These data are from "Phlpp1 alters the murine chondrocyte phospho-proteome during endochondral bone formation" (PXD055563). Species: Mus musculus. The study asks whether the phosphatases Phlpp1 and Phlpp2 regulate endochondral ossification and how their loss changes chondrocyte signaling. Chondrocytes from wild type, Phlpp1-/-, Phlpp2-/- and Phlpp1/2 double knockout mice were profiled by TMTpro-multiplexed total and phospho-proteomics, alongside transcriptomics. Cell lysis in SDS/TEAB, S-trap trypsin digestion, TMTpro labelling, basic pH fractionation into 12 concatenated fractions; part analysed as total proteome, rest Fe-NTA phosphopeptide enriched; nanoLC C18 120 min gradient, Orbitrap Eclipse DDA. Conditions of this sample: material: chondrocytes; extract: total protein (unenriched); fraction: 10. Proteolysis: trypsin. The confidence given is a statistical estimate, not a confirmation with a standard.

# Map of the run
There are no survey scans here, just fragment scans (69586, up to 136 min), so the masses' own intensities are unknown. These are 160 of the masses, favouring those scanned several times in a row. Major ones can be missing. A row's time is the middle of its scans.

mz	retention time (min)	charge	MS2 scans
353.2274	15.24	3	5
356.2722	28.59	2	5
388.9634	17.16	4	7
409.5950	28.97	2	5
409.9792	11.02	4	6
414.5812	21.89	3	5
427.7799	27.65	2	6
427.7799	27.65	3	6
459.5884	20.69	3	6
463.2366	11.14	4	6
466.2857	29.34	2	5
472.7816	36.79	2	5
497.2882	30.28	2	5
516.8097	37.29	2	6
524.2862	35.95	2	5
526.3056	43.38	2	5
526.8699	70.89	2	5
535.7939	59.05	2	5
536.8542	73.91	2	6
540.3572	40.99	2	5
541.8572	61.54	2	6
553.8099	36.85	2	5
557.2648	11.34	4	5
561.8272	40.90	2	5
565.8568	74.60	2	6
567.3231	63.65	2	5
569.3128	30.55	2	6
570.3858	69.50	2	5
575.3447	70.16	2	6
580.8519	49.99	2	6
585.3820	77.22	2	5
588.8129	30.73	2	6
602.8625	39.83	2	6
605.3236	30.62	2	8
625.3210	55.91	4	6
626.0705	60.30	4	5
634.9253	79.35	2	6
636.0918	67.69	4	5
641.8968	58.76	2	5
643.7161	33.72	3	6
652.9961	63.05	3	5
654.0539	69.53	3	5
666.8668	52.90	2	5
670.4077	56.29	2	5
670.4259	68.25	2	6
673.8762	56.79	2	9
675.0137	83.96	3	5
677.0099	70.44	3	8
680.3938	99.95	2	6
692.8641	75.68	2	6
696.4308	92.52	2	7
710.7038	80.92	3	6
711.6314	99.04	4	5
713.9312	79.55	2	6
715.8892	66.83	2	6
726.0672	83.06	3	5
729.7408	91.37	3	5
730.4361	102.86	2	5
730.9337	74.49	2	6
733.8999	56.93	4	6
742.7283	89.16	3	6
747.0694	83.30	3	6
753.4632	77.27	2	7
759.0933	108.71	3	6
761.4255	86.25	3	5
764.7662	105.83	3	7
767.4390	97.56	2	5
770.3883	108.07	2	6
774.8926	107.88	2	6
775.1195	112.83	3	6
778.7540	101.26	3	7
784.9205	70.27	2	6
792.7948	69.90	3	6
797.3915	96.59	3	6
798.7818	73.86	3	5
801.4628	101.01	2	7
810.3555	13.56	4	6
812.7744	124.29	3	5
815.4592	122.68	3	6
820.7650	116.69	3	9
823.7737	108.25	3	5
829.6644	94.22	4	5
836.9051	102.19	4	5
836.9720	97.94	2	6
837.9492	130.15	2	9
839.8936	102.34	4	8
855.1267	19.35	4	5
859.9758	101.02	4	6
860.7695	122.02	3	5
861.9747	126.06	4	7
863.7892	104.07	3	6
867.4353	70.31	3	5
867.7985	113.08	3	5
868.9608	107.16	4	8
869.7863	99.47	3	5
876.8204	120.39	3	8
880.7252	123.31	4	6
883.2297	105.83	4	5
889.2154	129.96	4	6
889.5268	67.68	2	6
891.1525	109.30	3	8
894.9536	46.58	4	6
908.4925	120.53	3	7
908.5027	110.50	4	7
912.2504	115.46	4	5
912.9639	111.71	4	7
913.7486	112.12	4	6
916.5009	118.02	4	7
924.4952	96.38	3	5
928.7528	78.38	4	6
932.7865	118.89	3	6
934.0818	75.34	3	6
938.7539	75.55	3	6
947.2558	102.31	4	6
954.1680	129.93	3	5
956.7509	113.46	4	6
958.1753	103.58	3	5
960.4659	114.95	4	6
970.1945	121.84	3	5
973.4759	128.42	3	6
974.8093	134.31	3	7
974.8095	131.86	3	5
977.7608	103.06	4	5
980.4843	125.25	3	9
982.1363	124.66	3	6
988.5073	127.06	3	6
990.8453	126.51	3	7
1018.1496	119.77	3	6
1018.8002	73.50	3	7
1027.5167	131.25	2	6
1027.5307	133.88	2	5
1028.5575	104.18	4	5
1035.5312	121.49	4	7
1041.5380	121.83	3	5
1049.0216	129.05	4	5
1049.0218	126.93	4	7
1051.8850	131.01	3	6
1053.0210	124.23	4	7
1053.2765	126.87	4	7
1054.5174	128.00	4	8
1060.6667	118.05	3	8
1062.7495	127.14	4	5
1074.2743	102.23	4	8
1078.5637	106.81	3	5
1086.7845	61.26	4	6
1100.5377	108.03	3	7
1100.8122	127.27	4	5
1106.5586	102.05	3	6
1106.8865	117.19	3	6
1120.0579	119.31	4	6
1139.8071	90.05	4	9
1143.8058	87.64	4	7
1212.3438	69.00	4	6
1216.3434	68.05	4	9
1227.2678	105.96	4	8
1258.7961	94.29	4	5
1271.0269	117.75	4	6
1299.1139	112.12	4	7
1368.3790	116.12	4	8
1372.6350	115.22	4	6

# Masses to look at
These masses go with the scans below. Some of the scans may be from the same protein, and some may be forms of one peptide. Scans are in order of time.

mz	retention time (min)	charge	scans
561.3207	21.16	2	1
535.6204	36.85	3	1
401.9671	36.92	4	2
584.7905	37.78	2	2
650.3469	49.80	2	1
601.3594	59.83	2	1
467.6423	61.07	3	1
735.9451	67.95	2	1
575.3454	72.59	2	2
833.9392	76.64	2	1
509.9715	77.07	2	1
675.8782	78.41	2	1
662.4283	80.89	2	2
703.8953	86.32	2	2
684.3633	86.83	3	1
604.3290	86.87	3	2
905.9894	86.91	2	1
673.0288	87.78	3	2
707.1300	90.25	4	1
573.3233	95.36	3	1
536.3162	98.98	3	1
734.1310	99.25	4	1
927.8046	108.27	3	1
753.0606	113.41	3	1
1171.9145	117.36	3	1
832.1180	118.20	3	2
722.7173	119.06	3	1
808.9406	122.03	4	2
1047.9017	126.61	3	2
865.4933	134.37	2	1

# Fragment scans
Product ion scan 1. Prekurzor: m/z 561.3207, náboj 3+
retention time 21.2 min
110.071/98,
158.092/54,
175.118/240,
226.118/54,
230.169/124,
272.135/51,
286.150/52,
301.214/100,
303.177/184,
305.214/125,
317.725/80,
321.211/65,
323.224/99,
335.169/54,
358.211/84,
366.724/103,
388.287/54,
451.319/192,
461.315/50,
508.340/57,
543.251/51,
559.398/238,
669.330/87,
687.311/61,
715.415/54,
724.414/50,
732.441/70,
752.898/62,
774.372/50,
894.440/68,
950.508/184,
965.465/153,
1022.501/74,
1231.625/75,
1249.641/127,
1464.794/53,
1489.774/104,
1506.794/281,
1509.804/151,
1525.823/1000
Hits:
#1 [+304.2071]-RRDPEGSEK[+304.2071] | 0.99
Source protein: Peptidylprolyl isomerase domain and WD repeat-containing protein 1 (Ppwd1, Q8CEC6)
Peak assignments: 451.319 y1+; 724.414 y4+; 950.508 y6+; 461.315 b1+; 732.441 b3+; 366.724 b3++; 1231.625 b8+; 715.415 b3-NH3+; 358.211 b3-NH3++; 305.214 intact tag

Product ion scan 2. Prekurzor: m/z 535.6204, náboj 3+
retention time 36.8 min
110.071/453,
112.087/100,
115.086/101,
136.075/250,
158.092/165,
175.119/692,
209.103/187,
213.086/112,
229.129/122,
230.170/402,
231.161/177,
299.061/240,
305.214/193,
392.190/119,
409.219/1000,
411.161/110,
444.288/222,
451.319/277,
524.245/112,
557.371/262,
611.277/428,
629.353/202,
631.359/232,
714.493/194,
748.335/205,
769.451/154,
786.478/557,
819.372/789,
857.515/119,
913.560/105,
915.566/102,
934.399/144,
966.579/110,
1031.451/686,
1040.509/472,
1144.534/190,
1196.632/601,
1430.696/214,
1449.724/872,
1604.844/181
Hits:
#1 [+304.2071]-RLPDAHSDYAR | 0.99
Source protein: RNA-binding protein 14 (Rbm14, Q8C2Q3)
Peak assignments: 175.119 y1+; 409.219 y3+; 524.245 y4+; 611.277 y5+; 748.335 y6+; 819.372 y7+; 934.399 y8+; 1031.451 y9+; 1144.534 y10+; 231.161 b1++; 786.478 b4+; 857.515 b5+; 1196.632 b8+; 158.092 y1-NH3+; 229.129 y2-NH3+; 392.190 y3-NH3+; 557.371 b2-NH3+; 769.451 b4-NH3+; 1604.844 p+; 209.103 AH internal; 213.086 PD internal; 411.161 DAHS internal; 110.071 immonium H; 112.087 immonium R-NH3; 136.075 immonium Y; 305.214 intact tag

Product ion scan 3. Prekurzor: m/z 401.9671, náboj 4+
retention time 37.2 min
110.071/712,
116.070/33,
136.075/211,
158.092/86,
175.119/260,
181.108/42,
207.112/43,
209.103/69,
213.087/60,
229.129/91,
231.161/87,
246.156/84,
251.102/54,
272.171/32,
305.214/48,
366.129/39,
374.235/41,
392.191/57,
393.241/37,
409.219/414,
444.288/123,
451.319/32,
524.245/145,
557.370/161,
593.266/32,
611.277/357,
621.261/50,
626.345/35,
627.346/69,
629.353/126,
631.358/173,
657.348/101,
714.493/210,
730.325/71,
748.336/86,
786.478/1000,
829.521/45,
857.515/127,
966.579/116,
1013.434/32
The same neutral mass as scan 2, at another charge and at about the same time. Recurring here: that scan's b1++, b4+, b5+, y1+, y3+, y4+, y5+ and y6+.
Hits:
#1 [+304.2071]-RLPDAHSDYAR | 0.99
Source protein: RNA-binding protein 14 (Rbm14, Q8C2Q3)
Peak assignments: 175.119 y1+; 246.156 y2+; 409.219 y3+; 524.245 y4+; 611.277 y5+; 748.336 y6+; 231.161 b1++; 786.478 b4+; 857.515 b5+; 158.092 y1-NH3+; 229.129 y2-NH3+; 392.191 y3-NH3+; 593.266 y5-H2O+; 730.325 y6-H2O+; 1013.434 y9-H2O+; 557.370 b2-NH3+; 829.521 a5+; 181.108 AH-CO internal; 209.103 AH internal; 213.087 PD internal; 366.129 SDY internal; 110.071 immonium H; 136.075 immonium Y; 305.214 intact tag

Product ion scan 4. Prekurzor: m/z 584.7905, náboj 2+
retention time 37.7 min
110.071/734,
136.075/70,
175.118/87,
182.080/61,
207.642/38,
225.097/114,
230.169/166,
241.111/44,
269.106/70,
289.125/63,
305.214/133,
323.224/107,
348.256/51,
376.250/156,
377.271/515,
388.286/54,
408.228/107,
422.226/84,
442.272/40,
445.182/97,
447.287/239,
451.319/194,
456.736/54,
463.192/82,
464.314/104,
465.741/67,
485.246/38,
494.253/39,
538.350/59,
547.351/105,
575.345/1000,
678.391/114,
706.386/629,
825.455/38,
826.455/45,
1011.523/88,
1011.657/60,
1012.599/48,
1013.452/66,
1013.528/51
Hits:
#1 [+304.2071]-AAQMHSGY | 0.99
Source protein: RNA-binding protein 14 (Rbm14, Q8C2Q3)
Peak assignments: 182.080 y1+; 463.192 y4+; 376.250 b1+; 447.287 b2+; 575.345 b3+; 706.386 b4+; 422.226 b5++; 465.741 b6++; 494.253 b7++; 445.182 y4-H2O+; 456.736 b6-H2O++; 485.246 b7-H2O++; 348.256 a1+; 547.351 a3+; 678.391 a4+; 225.097 HS internal; 241.111 MH-CO internal; 269.106 MH internal; 110.071 immonium H; 136.075 immonium Y; 305.214 intact tag

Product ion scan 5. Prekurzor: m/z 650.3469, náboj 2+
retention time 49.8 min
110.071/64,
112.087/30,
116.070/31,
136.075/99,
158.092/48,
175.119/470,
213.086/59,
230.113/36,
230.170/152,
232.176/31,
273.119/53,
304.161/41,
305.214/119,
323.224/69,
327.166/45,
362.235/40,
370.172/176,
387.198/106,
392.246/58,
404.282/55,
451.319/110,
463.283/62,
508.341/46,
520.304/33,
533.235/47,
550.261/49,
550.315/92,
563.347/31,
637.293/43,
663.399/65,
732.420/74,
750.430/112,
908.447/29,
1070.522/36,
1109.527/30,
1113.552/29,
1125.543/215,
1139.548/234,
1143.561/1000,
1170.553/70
Hits:
#1 [+304.2071]-SASLSYPDR | 0.99
Source protein: Metal transporter CNNM4 (Cnnm4, Q69ZF7)
Peak assignments: 175.119 y1+; 387.198 y3+; 550.261 y4+; 637.293 y5+; 908.447 y8+; 392.246 b1+; 463.283 b2+; 550.315 b3+; 663.399 b4+; 750.430 b5+; 158.092 y1-NH3+; 273.119 y2-NH3+; 370.172 y3-NH3+; 533.235 y4-NH3+; 732.420 b5-H2O+; 112.087 immonium R-NH3; 136.075 immonium Y; 305.214 intact tag

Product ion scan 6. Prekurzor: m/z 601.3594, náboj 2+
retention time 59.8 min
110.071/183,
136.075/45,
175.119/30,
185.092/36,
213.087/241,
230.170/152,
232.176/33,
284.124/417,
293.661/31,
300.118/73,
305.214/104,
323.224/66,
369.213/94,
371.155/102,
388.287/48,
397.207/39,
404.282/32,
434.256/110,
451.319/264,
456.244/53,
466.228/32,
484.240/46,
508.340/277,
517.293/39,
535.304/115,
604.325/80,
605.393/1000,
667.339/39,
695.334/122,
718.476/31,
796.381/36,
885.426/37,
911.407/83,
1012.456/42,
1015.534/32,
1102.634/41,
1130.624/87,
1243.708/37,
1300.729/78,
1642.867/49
Hits:
#1 LSPDAIPGK[+304.2071] | 0.98
Source protein: Fatty acid synthase (Fasn, P19096)
Peak assignments: 451.319 y1+; 508.340 y2+; 605.393 y3+; 718.476 y4+; 484.240 b5+; 466.228 b5-H2O+; 456.244 a5+; 284.124 PDA internal; 300.118 SPD internal; 371.155 SPDA internal; 397.207 PDAI internal; 305.214 intact tag

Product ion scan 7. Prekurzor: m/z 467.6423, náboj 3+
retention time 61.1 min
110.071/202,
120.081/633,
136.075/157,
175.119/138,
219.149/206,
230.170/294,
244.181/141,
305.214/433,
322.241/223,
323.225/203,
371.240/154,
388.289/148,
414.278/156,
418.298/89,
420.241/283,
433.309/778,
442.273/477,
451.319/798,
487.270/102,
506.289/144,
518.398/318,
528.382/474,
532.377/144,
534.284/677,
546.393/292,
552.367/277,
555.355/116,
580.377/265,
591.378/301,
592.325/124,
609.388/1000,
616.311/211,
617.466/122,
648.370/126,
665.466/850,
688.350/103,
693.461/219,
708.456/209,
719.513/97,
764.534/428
Hits:
#1 [+304.2071]-KIFVGTK[+304.2071] | 0.50
#2 K[+304.2071]IFVGTK[+304.2071] | 0.35
Source protein: Small ribosomal subunit protein eS4 (Rps4x, P62702)
Peak assignments (top candidate): 451.319 y1+; 552.367 y2+; 609.388 y3+; 708.456 y4+; 433.309 b1+; 546.393 b2+; 693.461 b3+; 591.378 y3-H2O+; 528.382 b2-H2O+; 518.398 a2+; 665.466 a3+; 120.081 immonium F; 305.214 intact tag

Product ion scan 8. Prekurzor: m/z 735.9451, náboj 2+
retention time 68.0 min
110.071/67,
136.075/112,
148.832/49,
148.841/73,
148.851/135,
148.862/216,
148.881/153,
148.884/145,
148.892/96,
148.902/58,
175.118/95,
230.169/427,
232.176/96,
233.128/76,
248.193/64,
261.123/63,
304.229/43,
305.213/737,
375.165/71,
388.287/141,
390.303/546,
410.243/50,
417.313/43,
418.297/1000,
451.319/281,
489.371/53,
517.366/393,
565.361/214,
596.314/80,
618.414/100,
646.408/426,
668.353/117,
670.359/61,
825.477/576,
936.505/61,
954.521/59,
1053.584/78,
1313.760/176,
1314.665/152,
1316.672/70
Hits:
#1 [+304.2071]-IVEPYNK[+304.2071] | 0.80
Source protein: Conserved oligomeric Golgi complex subunit 5 (Cog5, Q8C0L8), if the peptide is right
Peak assignments: 451.319 y1+; 565.361 y2+; 825.477 y4+; 954.521 y5+; 1053.584 y6+; 418.297 b1+; 517.366 b2+; 646.408 b3+; 936.505 y5-H2O+; 390.303 a1+; 489.371 a2+; 618.414 a3+; 233.128 PY-CO internal; 261.123 PY internal; 375.165 PYN internal; 136.075 immonium Y; 305.213 intact tag

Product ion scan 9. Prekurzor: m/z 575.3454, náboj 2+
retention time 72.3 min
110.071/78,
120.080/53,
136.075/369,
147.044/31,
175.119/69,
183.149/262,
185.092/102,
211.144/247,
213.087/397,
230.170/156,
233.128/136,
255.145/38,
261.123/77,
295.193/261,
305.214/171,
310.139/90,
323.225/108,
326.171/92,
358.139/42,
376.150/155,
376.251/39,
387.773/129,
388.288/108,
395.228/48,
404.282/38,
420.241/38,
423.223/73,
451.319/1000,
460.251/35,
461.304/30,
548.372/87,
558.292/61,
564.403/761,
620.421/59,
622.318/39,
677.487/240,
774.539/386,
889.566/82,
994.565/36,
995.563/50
Hits:
#1 YPDPLIK[+304.2071] | 0.98
Source protein: Small ribosomal subunit protein eS4 (Rps4x, P62702)
Peak assignments: 451.319 y1+; 564.403 y2+; 677.487 y3+; 774.539 y4+; 387.773 y4++; 889.566 y5+; 261.123 b2+; 376.150 b3+; 358.139 b3-H2O+; 233.128 a2+; 183.149 PL-CO internal; 185.092 PD-CO internal; 211.144 PL internal; 213.087 PD internal; 310.139 PDP internal; 326.171 DPL internal; 423.223 PDPL internal; 136.075 immonium Y; 305.214 intact tag

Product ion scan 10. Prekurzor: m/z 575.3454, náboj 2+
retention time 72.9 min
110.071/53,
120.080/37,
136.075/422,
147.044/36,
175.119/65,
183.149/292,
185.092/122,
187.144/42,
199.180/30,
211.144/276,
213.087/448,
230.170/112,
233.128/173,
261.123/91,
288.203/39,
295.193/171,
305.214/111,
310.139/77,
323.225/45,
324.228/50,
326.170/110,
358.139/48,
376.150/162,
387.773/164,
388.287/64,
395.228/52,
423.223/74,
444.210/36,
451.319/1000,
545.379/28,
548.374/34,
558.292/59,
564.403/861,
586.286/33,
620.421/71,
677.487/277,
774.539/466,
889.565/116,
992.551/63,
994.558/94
The same precursor as scan 9. The peaks in common include that scan's b2+, b3+, y1+, y2+, y3+, y4+, y4++ and y5+.
Hits:
#1 YPDPLIK[+304.2071] | 0.98
Source protein: Small ribosomal subunit protein eS4 (Rps4x, P62702)
Peak assignments: 451.319 y1+; 564.403 y2+; 677.487 y3+; 774.539 y4+; 387.773 y4++; 889.565 y5+; 261.123 b2+; 376.150 b3+; 586.286 b5+; 358.139 b3-H2O+; 233.128 a2+; 558.292 a5+; 183.149 PL-CO internal; 185.092 PD-CO internal; 211.144 PL internal; 213.087 PD internal; 310.139 PDP internal; 324.228 PLI internal; 326.170 DPL internal; 423.223 PDPL internal; 136.075 immonium Y; 305.214 intact tag

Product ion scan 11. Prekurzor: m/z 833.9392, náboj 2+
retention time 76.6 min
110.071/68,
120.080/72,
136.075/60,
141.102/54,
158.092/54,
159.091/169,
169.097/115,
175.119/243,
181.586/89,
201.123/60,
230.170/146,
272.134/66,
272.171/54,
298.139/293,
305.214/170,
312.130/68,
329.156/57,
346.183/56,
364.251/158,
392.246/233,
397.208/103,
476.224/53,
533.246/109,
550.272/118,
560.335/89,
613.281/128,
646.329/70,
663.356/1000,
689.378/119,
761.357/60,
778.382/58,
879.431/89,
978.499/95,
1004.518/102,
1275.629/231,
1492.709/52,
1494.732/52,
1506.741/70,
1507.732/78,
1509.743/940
Hits:
#1 [+304.2071]-SPAEVTDIGFGNR | 0.99
Source protein: Tyrosine-protein phosphatase non-receptor type 12 (Ptpn12, P35831)
Peak assignments: 175.119 y1+; 346.183 y3+; 550.272 y5+; 663.356 y6+; 778.382 y7+; 879.431 y8+; 978.499 y9+; 1275.629 y12+; 392.246 b1+; 560.335 b3+; 689.378 b4+; 1004.518 b7+; 158.092 y1-NH3+; 272.134 y2-NH3+; 329.156 y3-NH3+; 476.224 y4-NH3+; 533.246 y5-NH3+; 646.329 y6-NH3+; 761.357 y7-NH3+; 364.251 a1+; 141.102 PA-CO internal; 169.097 PA internal; 201.123 VT internal; 298.139 PAE internal; 397.208 PAEV internal; 613.281 PAEVTD internal; 120.080 immonium F; 305.214 intact tag

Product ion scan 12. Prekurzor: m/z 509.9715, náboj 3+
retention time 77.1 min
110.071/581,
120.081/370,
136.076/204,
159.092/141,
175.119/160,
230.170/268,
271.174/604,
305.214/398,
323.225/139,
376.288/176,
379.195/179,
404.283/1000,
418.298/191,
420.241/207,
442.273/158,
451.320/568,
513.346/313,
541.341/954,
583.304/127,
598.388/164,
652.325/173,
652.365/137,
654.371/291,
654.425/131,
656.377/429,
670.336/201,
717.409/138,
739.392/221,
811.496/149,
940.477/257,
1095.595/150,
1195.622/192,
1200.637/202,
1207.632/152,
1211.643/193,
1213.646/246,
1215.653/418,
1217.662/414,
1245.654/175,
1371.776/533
Hits:
#1 [+304.2071]-LSPDAIPGK[+304.2071] with a sodium ion in place of a proton (+21.982 Da); the site is not settled | 0.30
#2 [+304.2071]-LSPSASPPRRR | 0.05
Source protein: Fatty acid synthase (Fasn, P19096), if the peptide is right
Peak assignments (top candidate): 451.320 y1+; 418.298 b1+; 739.392 b4+; 305.214 intact tag

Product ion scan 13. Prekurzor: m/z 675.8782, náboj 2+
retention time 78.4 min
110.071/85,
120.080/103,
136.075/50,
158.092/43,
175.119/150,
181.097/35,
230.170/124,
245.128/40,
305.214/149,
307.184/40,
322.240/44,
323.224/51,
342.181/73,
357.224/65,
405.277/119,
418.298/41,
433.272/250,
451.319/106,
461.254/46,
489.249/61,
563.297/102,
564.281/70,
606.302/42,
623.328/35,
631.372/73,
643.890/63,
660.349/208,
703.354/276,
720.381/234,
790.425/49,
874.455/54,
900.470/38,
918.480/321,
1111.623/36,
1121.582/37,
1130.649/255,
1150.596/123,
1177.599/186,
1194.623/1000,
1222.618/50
Hits:
#1 [+304.2071]-QPTPPFFGR | 0.99
Source protein: RNA-binding protein 14 (Rbm14, Q8C2Q3)
Peak assignments: 175.119 y1+; 623.328 y5+; 720.381 y6+; 918.480 y8+; 433.272 b1+; 631.372 b3+; 158.092 y1-NH3+; 606.302 y5-NH3+; 703.354 y6-NH3+; 900.470 y8-H2O+; 405.277 a1+; 342.181 PPF internal; 489.249 PPFF internal; 120.080 immonium F; 305.214 intact tag

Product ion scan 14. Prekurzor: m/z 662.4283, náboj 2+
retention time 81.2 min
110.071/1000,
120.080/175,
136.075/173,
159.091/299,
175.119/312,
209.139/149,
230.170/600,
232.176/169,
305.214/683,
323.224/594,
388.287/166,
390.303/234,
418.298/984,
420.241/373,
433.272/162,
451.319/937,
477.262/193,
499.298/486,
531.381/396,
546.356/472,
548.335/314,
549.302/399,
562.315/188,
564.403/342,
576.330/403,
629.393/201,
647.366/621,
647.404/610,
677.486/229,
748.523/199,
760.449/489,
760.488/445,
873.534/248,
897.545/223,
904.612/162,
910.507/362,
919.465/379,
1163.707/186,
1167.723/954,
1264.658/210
Hits:
#1 [+304.2071]-DGVALLK[+304.2071] | 0.99
Source protein: Nucleolar protein 6 (Nol6, Q8R5K4)
Peak assignments: 451.319 y1+; 564.403 y2+; 677.486 y3+; 748.523 y4+; 904.612 y6+; 420.241 b1+; 477.262 b2+; 576.330 b3+; 647.366 b4+; 760.449 b5+; 873.534 b6+; 548.335 a3+; 305.214 intact tag

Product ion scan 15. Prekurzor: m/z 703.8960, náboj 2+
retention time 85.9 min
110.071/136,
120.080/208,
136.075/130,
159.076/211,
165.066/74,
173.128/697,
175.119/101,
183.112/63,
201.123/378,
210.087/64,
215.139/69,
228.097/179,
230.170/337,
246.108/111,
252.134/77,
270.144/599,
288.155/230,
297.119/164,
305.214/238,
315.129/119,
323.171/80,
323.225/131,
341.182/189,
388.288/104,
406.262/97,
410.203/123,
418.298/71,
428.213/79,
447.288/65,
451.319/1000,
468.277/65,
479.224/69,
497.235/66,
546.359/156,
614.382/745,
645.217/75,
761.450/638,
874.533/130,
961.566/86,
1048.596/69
Hits:
#1 SLSASSLFYK[+304.2071] | 0.99
Source protein: Mannosyl-oligosaccharide glucosidase (Mogs, Q80UM7)
Peak assignments: 451.319 y1+; 614.382 y2+; 761.450 y3+; 874.533 y4+; 961.566 y5+; 1048.596 y6+; 201.123 b2+; 288.155 b3+; 183.112 b2-H2O+; 270.144 b3-H2O+; 341.182 b4-H2O+; 428.213 b5-H2O+; 173.128 a2+; 159.076 SA internal; 228.097 SAS-H2O internal; 246.108 SAS internal; 120.080 immonium F; 136.075 immonium Y; 305.214 intact tag

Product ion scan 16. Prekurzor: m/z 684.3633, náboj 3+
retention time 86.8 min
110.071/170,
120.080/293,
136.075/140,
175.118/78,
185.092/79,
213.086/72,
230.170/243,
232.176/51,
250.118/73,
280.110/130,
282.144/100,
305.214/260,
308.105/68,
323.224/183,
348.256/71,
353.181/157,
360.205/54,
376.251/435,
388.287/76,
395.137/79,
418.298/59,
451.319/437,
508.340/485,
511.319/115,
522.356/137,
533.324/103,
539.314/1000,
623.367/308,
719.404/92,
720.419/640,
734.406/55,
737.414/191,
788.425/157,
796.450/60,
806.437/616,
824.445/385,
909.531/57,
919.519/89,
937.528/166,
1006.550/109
Hits:
#1 [+304.2071]-AYPTSIC[+57.0215]FSPDGK[+304.2071] | 0.99
Source protein: Peptidylprolyl isomerase domain and WD repeat-containing protein 1 (Ppwd1, Q8CEC6)
Peak assignments: 451.319 y1+; 508.340 y2+; 623.367 y3+; 720.419 y4+; 376.251 b1+; 539.314 b2+; 737.414 b4+; 824.445 b5+; 937.528 b6+; 719.404 b4-H2O+; 806.437 b5-H2O+; 919.519 b6-H2O+; 348.256 a1+; 511.319 a2+; 796.450 a5+; 909.531 a6+; 185.092 SP internal; 213.086 PD internal; 280.110 C[+57.0215]F-CO internal; 308.105 C[+57.0215]F internal; 395.137 C[+57.0215]FS internal; 120.080 immonium F; 136.075 immonium Y; 305.214 intact tag

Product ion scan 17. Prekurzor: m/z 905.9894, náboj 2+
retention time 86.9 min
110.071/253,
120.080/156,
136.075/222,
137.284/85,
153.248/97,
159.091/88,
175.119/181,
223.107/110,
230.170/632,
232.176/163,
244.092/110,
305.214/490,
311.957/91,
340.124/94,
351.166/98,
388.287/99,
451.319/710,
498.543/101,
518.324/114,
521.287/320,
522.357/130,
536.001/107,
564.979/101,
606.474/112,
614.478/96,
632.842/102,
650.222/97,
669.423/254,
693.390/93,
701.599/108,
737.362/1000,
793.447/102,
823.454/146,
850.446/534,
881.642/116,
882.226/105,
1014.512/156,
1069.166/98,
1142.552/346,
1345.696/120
Hits:
#1 [+304.2071]-TDTDLYEFAK[+304.2071] | 0.99
Source protein: Peptidylprolyl isomerase domain and WD repeat-containing protein 1 (Ppwd1, Q8CEC6)
Peak assignments: 451.319 y1+; 522.357 y2+; 669.423 y3+; 521.287 b2+; 737.362 b4+; 850.446 b5+; 1142.552 b7+; 120.080 immonium F; 136.075 immonium Y; 305.214 intact tag

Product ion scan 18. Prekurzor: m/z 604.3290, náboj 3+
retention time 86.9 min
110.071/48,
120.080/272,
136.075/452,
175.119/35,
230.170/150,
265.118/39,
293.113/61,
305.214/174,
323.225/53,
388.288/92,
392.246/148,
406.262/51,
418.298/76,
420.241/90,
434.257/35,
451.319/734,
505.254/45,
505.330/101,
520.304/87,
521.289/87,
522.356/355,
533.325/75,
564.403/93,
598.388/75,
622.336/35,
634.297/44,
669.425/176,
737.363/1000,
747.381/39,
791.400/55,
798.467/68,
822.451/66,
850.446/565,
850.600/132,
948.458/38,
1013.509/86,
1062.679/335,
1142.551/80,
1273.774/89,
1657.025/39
The same neutral mass as scan 17, in a different charge state and at about the same time. Recurring here: scan 17's b2+, b4+, b5+, b7+, y1+, y2+ and y3+.
Hits:
#1 [+304.2071]-TDTDLYEFAK[+304.2071] | 0.99
Source protein: Peptidylprolyl isomerase domain and WD repeat-containing protein 1 (Ppwd1, Q8CEC6)
Peak assignments: 451.319 y1+; 522.356 y2+; 669.425 y3+; 798.467 y4+; 406.262 b1+; 521.289 b2+; 622.336 b3+; 737.363 b4+; 850.446 b5+; 1013.509 b6+; 1142.551 b7+; 505.330 y2-NH3+; 822.451 a5+; 265.118 YE-CO internal; 293.113 YE internal; 120.080 immonium F; 136.075 immonium Y; 305.214 intact tag

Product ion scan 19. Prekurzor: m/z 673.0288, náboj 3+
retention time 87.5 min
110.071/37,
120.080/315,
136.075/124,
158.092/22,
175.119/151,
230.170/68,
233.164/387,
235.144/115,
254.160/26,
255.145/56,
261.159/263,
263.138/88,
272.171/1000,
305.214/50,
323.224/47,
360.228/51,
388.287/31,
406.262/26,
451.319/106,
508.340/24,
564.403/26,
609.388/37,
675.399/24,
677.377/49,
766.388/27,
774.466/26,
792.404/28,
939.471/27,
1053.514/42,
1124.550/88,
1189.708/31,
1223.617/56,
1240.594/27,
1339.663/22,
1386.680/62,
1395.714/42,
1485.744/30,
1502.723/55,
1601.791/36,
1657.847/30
Hits: none found

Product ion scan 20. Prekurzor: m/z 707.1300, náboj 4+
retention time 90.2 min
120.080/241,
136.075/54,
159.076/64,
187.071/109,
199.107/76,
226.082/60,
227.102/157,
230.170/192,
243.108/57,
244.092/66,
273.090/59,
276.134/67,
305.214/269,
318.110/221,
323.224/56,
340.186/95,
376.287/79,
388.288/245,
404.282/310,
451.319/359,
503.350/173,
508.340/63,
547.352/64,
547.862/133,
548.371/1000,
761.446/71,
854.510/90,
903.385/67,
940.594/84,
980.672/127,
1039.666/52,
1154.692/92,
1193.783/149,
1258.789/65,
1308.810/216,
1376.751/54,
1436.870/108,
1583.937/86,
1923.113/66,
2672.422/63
Hits:
#1 DAMLENQTPELFQDVNK[+304.2071]PK[+304.2071] | 0.99
Source protein: Fatty acid synthase (Fasn, P19096)
Peak assignments: 451.319 y1+; 548.371 y2+; 980.672 y3+; 547.862 y4++; 1193.783 y5+; 1308.810 y6+; 1436.870 y7+; 1583.937 y8+; 1923.113 y11+; 187.071 b2+; 318.110 b3+; 903.385 b8+; 159.076 a2+; 199.107 TP internal; 226.082 EN-H2O internal; 227.102 PE internal; 243.108 NQ internal; 244.092 EN internal; 276.134 FQ internal; 340.186 PEL internal; 547.352 NK[+304.2071] internal; 761.446 DVNK[+304.2071] internal; 120.080 immonium F; 305.214 intact tag

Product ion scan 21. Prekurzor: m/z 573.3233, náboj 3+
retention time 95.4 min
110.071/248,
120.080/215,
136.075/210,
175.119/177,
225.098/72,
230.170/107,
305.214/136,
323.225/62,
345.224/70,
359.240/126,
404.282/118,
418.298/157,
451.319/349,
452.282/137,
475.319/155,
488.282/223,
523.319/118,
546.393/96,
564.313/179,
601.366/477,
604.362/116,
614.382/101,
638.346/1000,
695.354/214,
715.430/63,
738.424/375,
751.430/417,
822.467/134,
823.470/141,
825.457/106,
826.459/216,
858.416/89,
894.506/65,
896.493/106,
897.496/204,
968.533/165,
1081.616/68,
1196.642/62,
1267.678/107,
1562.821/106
Hits:
#1 [+304.2071]-FADLAASHLEALR | 0.99
Source protein: Tumor suppressor candidate gene 1 protein homolog (Tusc1, Q673H1)
Peak assignments: 175.119 y1+; 359.240 y3+; 488.282 y4+; 601.366 y5+; 738.424 y6+; 825.457 y7+; 896.493 y8+; 452.282 b1+; 523.319 b2+; 638.346 b3+; 751.430 b4+; 822.467 b5+; 225.098 SH internal; 110.071 immonium H; 120.080 immonium F; 305.214 intact tag; 823.470 b5+ M+1

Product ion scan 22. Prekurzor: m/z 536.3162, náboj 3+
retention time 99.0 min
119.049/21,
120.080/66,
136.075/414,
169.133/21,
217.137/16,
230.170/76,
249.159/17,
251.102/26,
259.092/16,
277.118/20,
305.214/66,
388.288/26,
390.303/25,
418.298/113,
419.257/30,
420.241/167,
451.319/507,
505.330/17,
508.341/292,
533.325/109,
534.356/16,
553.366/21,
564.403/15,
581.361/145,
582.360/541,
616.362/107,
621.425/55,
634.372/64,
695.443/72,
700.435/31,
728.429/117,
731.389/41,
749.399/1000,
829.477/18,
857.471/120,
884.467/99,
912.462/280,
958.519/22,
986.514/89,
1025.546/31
Hits:
#1 [+304.2071]-LYFEELGK[+304.2071] | 0.99
Source protein: Polypeptide N-acetylgalactosaminyltransferase 2 (Galnt2, Q6PB93)
Peak assignments: 451.319 y1+; 508.341 y2+; 621.425 y3+; 418.298 b1+; 581.361 b2+; 728.429 b3+; 857.471 b4+; 986.514 b5+; 390.303 a1+; 553.366 a2+; 700.435 a3+; 829.477 a4+; 958.519 a5+; 259.092 EE internal; 277.118 FE internal; 120.080 immonium F; 136.075 immonium Y; 305.214 intact tag

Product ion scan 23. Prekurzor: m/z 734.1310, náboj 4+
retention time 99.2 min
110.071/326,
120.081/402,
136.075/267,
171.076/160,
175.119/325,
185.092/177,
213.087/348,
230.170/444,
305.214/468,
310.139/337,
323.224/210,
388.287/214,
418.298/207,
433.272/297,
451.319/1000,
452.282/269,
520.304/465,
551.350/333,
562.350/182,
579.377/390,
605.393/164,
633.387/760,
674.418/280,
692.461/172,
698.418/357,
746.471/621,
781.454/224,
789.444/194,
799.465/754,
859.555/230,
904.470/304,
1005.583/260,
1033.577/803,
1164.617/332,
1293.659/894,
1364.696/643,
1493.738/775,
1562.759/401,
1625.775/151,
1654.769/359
Hits:
#1 [+304.2071]-FVFTPHMEAEC[+57.0215]LSESTALQK[+304.2071] | 0.99
Source protein: Fatty acid synthase (Fasn, P19096)
Peak assignments: 451.319 y1+; 579.377 y2+; 692.461 y3+; 452.282 b1+; 551.350 b2+; 698.418 b3+; 799.465 b4+; 1033.577 b6+; 1164.617 b7+; 1293.659 b8+; 1364.696 b9+; 1493.738 b10+; 562.350 y2-NH3+; 746.471 y4-NH3+; 781.454 b4-H2O+; 1005.583 a6+; 110.071 immonium H; 120.081 immonium F; 305.214 intact tag

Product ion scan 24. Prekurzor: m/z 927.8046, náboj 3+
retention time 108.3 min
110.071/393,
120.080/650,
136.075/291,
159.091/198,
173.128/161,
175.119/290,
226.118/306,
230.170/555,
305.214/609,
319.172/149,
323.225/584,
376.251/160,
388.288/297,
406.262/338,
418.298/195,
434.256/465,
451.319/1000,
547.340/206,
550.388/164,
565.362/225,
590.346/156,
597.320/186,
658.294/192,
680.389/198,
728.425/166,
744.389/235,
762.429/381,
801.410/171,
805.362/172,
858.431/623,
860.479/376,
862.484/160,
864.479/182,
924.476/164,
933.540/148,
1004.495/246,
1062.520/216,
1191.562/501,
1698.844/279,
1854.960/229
Hits:
#1 HGSYNVFWSSNPGLPQLTDMVK[+304.2071] | 0.60
Source protein: Mannosyl-oligosaccharide glucosidase (Mogs, Q80UM7), if the peptide is right
Peak assignments: 451.319 y1+; 550.388 y2+; 658.294 b6+; 805.362 b7+; 110.071 immonium H; 120.080 immonium F; 136.075 immonium Y; 159.091 immonium W; 305.214 intact tag

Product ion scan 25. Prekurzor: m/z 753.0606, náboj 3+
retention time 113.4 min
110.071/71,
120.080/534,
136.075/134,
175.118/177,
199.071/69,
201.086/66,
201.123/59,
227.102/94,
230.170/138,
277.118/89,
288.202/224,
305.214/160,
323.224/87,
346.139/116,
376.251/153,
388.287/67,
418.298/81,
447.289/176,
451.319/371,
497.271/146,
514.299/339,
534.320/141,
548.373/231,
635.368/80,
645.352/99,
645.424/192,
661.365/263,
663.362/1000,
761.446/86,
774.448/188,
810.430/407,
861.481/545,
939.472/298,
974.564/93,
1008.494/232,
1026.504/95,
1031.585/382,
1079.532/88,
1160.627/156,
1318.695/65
Hits:
#1 [+304.2071]-AASEFESAEGISLFPELR | 0.99
Source protein: Calsyntenin-1 (Clstn1, Q9EPL2)
Peak assignments: 175.118 y1+; 288.202 y2+; 514.299 y4+; 661.365 y5+; 774.448 y6+; 861.481 y7+; 974.564 y8+; 1031.585 y9+; 1160.627 y10+; 1318.695 y12+; 376.251 b1+; 447.289 b2+; 534.320 b3+; 663.362 b4+; 810.430 b5+; 939.472 b6+; 1026.504 b7+; 497.271 y4-NH3+; 645.352 b4-H2O+; 1008.494 b7-H2O+; 1079.532 b8-H2O+; 635.368 a4+; 201.086 AE internal; 201.123 IS internal; 227.102 PE internal; 277.118 EF internal; 120.080 immonium F; 305.214 intact tag

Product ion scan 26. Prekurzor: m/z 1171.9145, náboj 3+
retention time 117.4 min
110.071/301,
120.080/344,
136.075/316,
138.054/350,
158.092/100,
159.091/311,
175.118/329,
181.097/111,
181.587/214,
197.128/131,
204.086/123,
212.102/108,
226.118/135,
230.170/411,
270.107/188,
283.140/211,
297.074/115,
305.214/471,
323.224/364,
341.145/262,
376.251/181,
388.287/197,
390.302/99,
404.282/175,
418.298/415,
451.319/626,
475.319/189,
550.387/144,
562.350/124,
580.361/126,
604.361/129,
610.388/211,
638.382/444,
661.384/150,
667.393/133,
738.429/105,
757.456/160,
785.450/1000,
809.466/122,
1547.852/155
Hits:
#1 [+304.2071]-LGYFPGQC[+57.0215]EWIYC[+57.0215]PGDAISSVAASEK[+304.2071] | 0.90
Source protein: Peptidylprolyl isomerase domain and WD repeat-containing protein 1 (Ppwd1, Q8CEC6)
Peak assignments: 451.319 y1+; 580.361 y2+; 667.393 y3+; 738.429 y4+; 809.466 y5+; 418.298 b1+; 475.319 b2+; 638.382 b3+; 785.450 b4+; 562.350 y2-H2O+; 390.302 a1+; 610.388 a3+; 757.456 a4+; 270.107 PGD internal; 283.140 PGQ internal; 341.145 PGDA internal; 120.080 immonium F; 136.075 immonium Y; 159.091 immonium W; 305.214 intact tag

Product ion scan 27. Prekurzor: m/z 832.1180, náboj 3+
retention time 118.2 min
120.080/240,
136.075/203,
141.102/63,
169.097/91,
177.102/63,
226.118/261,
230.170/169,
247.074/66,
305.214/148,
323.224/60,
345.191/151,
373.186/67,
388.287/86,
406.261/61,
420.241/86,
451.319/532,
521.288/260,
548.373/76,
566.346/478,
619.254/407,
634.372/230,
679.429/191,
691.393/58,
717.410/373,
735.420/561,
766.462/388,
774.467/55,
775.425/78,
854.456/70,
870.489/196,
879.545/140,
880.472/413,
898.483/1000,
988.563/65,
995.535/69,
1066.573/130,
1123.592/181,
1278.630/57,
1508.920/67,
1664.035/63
Hits:
#1 [+304.2071]-TDITYPAGFMDVISIDK[+304.2071] | 0.99
Source protein: Small ribosomal subunit protein eS4 (Rps4x, P62702)
Peak assignments: 451.319 y1+; 566.346 y2+; 679.429 y3+; 766.462 y4+; 879.545 y5+; 880.472 y13++; 406.261 b1+; 521.288 b2+; 634.372 b3+; 735.420 b4+; 898.483 b5+; 995.535 b6+; 1066.573 b7+; 1123.592 b8+; 717.410 b4-H2O+; 870.489 a5+; 141.102 PA-CO internal; 169.097 PA internal; 226.118 PAG internal; 247.074 MD internal; 373.186 PAGF internal; 619.254 PAGFMD internal; 120.080 immonium F; 136.075 immonium Y; 305.214 intact tag

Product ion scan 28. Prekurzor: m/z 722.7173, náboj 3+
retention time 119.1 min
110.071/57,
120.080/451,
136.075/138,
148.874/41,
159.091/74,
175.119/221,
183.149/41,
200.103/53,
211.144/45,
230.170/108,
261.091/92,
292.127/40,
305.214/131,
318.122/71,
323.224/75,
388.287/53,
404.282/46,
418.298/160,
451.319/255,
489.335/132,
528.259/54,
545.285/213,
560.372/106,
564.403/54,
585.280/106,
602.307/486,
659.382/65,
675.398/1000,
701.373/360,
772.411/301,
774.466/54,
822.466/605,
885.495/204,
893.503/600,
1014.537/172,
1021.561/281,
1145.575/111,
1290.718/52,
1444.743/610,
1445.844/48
Hits:
#1 [+304.2071]-LAADFAQMELAVGPLC[+57.0215]R | 0.99
Source protein: Conserved oligomeric Golgi complex subunit 5 (Cog5, Q8C0L8)
Peak assignments: 175.119 y1+; 545.285 y4+; 602.307 y5+; 701.373 y6+; 772.411 y7+; 885.495 y8+; 1014.537 y9+; 1145.575 y10+; 418.298 b1+; 489.335 b2+; 560.372 b3+; 675.398 b4+; 822.466 b5+; 893.503 b6+; 1021.561 b7+; 318.122 y2-NH3+; 528.259 y4-NH3+; 585.280 y5-NH3+; 183.149 PL-CO internal; 200.103 AQ internal; 211.144 PL internal; 261.091 ME internal; 120.080 immonium F; 305.214 intact tag

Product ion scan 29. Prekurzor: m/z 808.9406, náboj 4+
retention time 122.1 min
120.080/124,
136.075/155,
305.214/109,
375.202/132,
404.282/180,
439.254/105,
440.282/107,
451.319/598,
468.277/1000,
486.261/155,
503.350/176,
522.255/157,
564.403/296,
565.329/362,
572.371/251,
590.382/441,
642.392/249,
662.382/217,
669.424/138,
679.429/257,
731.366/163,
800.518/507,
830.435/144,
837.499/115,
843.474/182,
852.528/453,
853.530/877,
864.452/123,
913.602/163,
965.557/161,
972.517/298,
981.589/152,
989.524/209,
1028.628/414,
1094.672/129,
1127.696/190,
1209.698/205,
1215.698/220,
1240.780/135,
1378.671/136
Hits:
#1 [+304.2071]-VVSPIIDVINM[+15.9949]DNFQYVGASADLK[+304.2071] | 0.99
Source protein: Polypeptide N-acetylgalactosaminyltransferase 2 (Galnt2, Q6PB93)
Peak assignments: 451.319 y1+; 564.403 y2+; 679.429 y3+; 837.499 y5+; 965.557 y7+; 404.282 b1+; 503.350 b2+; 590.382 b3+; 800.518 b5+; 913.602 b6+; 1028.628 b7+; 1127.696 b8+; 1240.780 b9+; 572.371 b3-H2O+; 669.424 b4-H2O+; 439.254 PIID internal; 120.080 immonium F; 136.075 immonium Y; 305.214 intact tag
Apparently also in the isolation window: [+304.2071]-YPPPTELLDLQPLPVSALR/3 at m/z 808.47, with 565.329 b2+; 642.392 y6+; 662.382 b3+; 852.528 y8+; 989.524 b6+; 1215.698 b8+

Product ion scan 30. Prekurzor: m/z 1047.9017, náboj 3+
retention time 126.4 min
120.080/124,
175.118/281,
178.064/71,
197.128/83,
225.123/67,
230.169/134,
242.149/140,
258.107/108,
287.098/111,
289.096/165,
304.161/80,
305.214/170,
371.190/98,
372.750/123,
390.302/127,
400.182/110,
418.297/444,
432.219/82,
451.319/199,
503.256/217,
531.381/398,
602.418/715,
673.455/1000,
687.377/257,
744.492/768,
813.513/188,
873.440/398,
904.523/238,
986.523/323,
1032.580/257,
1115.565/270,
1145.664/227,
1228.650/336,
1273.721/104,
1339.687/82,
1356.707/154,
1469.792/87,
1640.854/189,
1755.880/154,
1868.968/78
Hits:
#1 [+304.2071]-LLAAAC[+57.0215]QLQLN[+0.9840]GNLQLELGEALAQER | 0.90
Source protein: Fatty acid synthase (Fasn, P19096)
Peak assignments: 175.118 y1+; 304.161 y2+; 432.219 y3+; 503.256 y4+; 687.377 y6+; 873.440 y8+; 986.523 y9+; 1115.565 y10+; 1228.650 y11+; 1356.707 y12+; 1469.792 y13+; 1640.854 y15+; 1755.880 y16+; 1868.968 y17+; 418.297 b1+; 531.381 b2+; 602.418 b3+; 673.455 b4+; 744.492 b5+; 904.523 b6+; 1032.580 b7+; 1145.664 b8+; 1273.721 b9+; 1339.687 y12-NH3+; 390.302 a1+; 242.149 QL internal; 258.107 QE internal; 287.098 N[+0.9840]GN internal; 289.096 C[+57.0215]Q internal; 371.190 QLE internal; 400.182 LN[+0.9840]GN internal; 305.214 intact tag

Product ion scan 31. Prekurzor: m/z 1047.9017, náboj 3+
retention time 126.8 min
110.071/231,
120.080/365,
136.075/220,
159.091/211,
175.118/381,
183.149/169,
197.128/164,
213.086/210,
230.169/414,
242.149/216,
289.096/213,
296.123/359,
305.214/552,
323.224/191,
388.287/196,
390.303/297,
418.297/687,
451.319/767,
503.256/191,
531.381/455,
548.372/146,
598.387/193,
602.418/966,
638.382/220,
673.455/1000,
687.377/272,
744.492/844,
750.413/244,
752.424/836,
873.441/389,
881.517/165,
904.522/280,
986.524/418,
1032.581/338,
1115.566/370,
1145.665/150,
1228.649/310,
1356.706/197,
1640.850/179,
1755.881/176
Same precursor as scan 30 and at about the same time. The peaks in common include scan 30's y6+, y8+, y9+, y10+, y11+, y12+, y15+ and y16+.
Hits:
#1 [+304.2071]-LLAAAC[+57.0215]QLQLN[+0.9840]GNLQLELGEALAQER | 0.90
Source protein: Fatty acid synthase (Fasn, P19096)
Peak assignments: 175.118 y1+; 503.256 y4+; 687.377 y6+; 873.441 y8+; 986.524 y9+; 1115.566 y10+; 1228.649 y11+; 1356.706 y12+; 1640.850 y15+; 1755.881 y16+; 418.297 b1+; 531.381 b2+; 602.418 b3+; 673.455 b4+; 744.492 b5+; 904.522 b6+; 1032.581 b7+; 1145.665 b8+; 390.303 a1+; 242.149 QL internal; 289.096 C[+57.0215]Q internal; 305.214 intact tag

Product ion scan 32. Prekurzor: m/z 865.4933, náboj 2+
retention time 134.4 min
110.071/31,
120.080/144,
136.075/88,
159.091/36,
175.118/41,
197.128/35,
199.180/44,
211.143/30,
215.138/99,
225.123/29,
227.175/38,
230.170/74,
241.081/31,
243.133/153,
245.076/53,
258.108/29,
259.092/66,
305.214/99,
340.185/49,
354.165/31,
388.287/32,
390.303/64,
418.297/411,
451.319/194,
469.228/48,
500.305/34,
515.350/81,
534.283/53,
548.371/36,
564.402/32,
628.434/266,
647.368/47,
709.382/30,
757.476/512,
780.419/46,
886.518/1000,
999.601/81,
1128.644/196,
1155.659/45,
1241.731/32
Hits:
#1 [+304.2071]-LPLEELELLLED | 0.99
Source protein: Nuclear exosome regulator NRDE2 (Nrde2, Q80XC6)
Peak assignments: 418.297 b1+; 515.350 b2+; 628.434 b3+; 757.476 b4+; 886.518 b5+; 999.601 b6+; 1128.644 b7+; 1241.731 b8+; 245.076 y2-H2O+; 390.303 a1+; 199.180 LL-CO internal; 211.143 PL internal; 215.138 LE-CO internal; 225.123 LE-H2O internal; 227.175 LL internal; 241.081 EE-H2O internal; 243.133 LE internal; 259.092 EE internal; 340.185 PLE internal; 469.228 PLEE internal; 305.214 intact tag

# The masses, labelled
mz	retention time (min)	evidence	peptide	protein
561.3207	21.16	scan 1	[+304.2071]-RRDPEGSEK[+304.2071]	Ppwd1
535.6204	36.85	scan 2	[+304.2071]-RLPDAHSDYAR	Rbm14
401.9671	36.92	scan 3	[+304.2071]-RLPDAHSDYAR	Rbm14
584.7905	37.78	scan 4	[+304.2071]-AAQMHSGY	Rbm14
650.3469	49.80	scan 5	[+304.2071]-SASLSYPDR	Cnnm4
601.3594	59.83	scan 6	LSPDAIPGK[+304.2071]	Fasn
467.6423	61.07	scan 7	[+304.2071]-KIFVGTK[+304.2071] (site uncertain)	Rps4x
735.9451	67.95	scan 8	[+304.2071]-IVEPYNK[+304.2071] (uncertain)	Cog5, if the peptide is right
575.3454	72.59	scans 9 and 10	YPDPLIK[+304.2071]	Rps4x
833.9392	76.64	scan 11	[+304.2071]-SPAEVTDIGFGNR	Ptpn12
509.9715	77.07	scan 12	[+304.2071]-LSPDAIPGK[+304.2071] and a sodium ion in place of a proton (+21.982 Da), position not fixed by the fragments (only a guess)	Fasn, if the peptide is right
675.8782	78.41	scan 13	[+304.2071]-QPTPPFFGR	Rbm14
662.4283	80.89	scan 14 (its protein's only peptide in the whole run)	[+304.2071]-DGVALLK[+304.2071]	Nol6 (rests on one peptide)
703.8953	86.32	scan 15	SLSASSLFYK[+304.2071]	Mogs
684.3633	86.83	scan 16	[+304.2071]-AYPTSIC[+57.0215]FSPDGK[+304.2071]	Ppwd1
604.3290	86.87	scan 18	[+304.2071]-TDTDLYEFAK[+304.2071]	Ppwd1
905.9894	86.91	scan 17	[+304.2071]-TDTDLYEFAK[+304.2071]	Ppwd1
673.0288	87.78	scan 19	no label	-
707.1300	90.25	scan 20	DAMLENQTPELFQDVNK[+304.2071]PK[+304.2071]	Fasn
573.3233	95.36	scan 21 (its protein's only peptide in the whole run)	[+304.2071]-FADLAASHLEALR	Tusc1 (rests on one peptide)
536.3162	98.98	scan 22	[+304.2071]-LYFEELGK[+304.2071]	Galnt2
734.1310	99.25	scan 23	[+304.2071]-FVFTPHMEAEC[+57.0215]LSESTALQK[+304.2071]	Fasn
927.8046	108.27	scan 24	HGSYNVFWSSNPGLPQLTDMVK[+304.2071] (uncertain)	Mogs, if the peptide is right
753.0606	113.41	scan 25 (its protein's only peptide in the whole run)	[+304.2071]-AASEFESAEGISLFPELR	Clstn1 (rests on one peptide)
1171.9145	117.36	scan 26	[+304.2071]-LGYFPGQC[+57.0215]EWIYC[+57.0215]PGDAISSVAASEK[+304.2071]	Ppwd1
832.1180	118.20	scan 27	[+304.2071]-TDITYPAGFMDVISIDK[+304.2071]	Rps4x
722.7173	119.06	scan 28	[+304.2071]-LAADFAQMELAVGPLC[+57.0215]R	Cog5
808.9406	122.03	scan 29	[+304.2071]-VVSPIIDVINM[+15.9949]DNFQYVGASADLK[+304.2071]	Galnt2
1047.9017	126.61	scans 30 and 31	[+304.2071]-LLAAAC[+57.0215]QLQLN[+0.9840]GNLQLELGEALAQER	Fasn
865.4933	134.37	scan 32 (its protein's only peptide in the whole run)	[+304.2071]-LPLEELELLLED	Nrde2 (rests on one peptide)

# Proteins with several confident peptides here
- Scans 1, 16, 17, 18 and 26: 4 peptides of Peptidylprolyl isomerase domain and WD repeat-containing protein 1 (Ppwd1, Q8CEC6). These scans cover residues 16-24, 173-198, 269-278 and 281-293 of its 646 residues.
- Scans 2, 3, 4 and 13: 3 peptides of RNA-binding protein 14 (Rbm14, Q8C2Q3). These scans cover residues 204-212, 637-647 and 658-665 of its 669 residues.
- Scans 6, 20, 23, 30 and 31: 4 peptides of Fatty acid synthase (Fasn, P19096). These scans cover residues 1118-1137, 1176-1201, 1576-1584 and 1970-1988 of its 2504 residues. Scan 12 may belong here too.
- Scans 7, 9, 10 and 27: 3 peptides of Small ribosomal subunit protein eS4 (Rps4x, P62702). These scans cover residues 78-94, 128-134 and 149-155 of its 263 residues.
- Scans 22 and 29: 2 peptides of Polypeptide N-acetylgalactosaminyltransferase 2 (Galnt2, Q6PB93). These scans cover residues 247-270 and 315-322 of its 570 residues.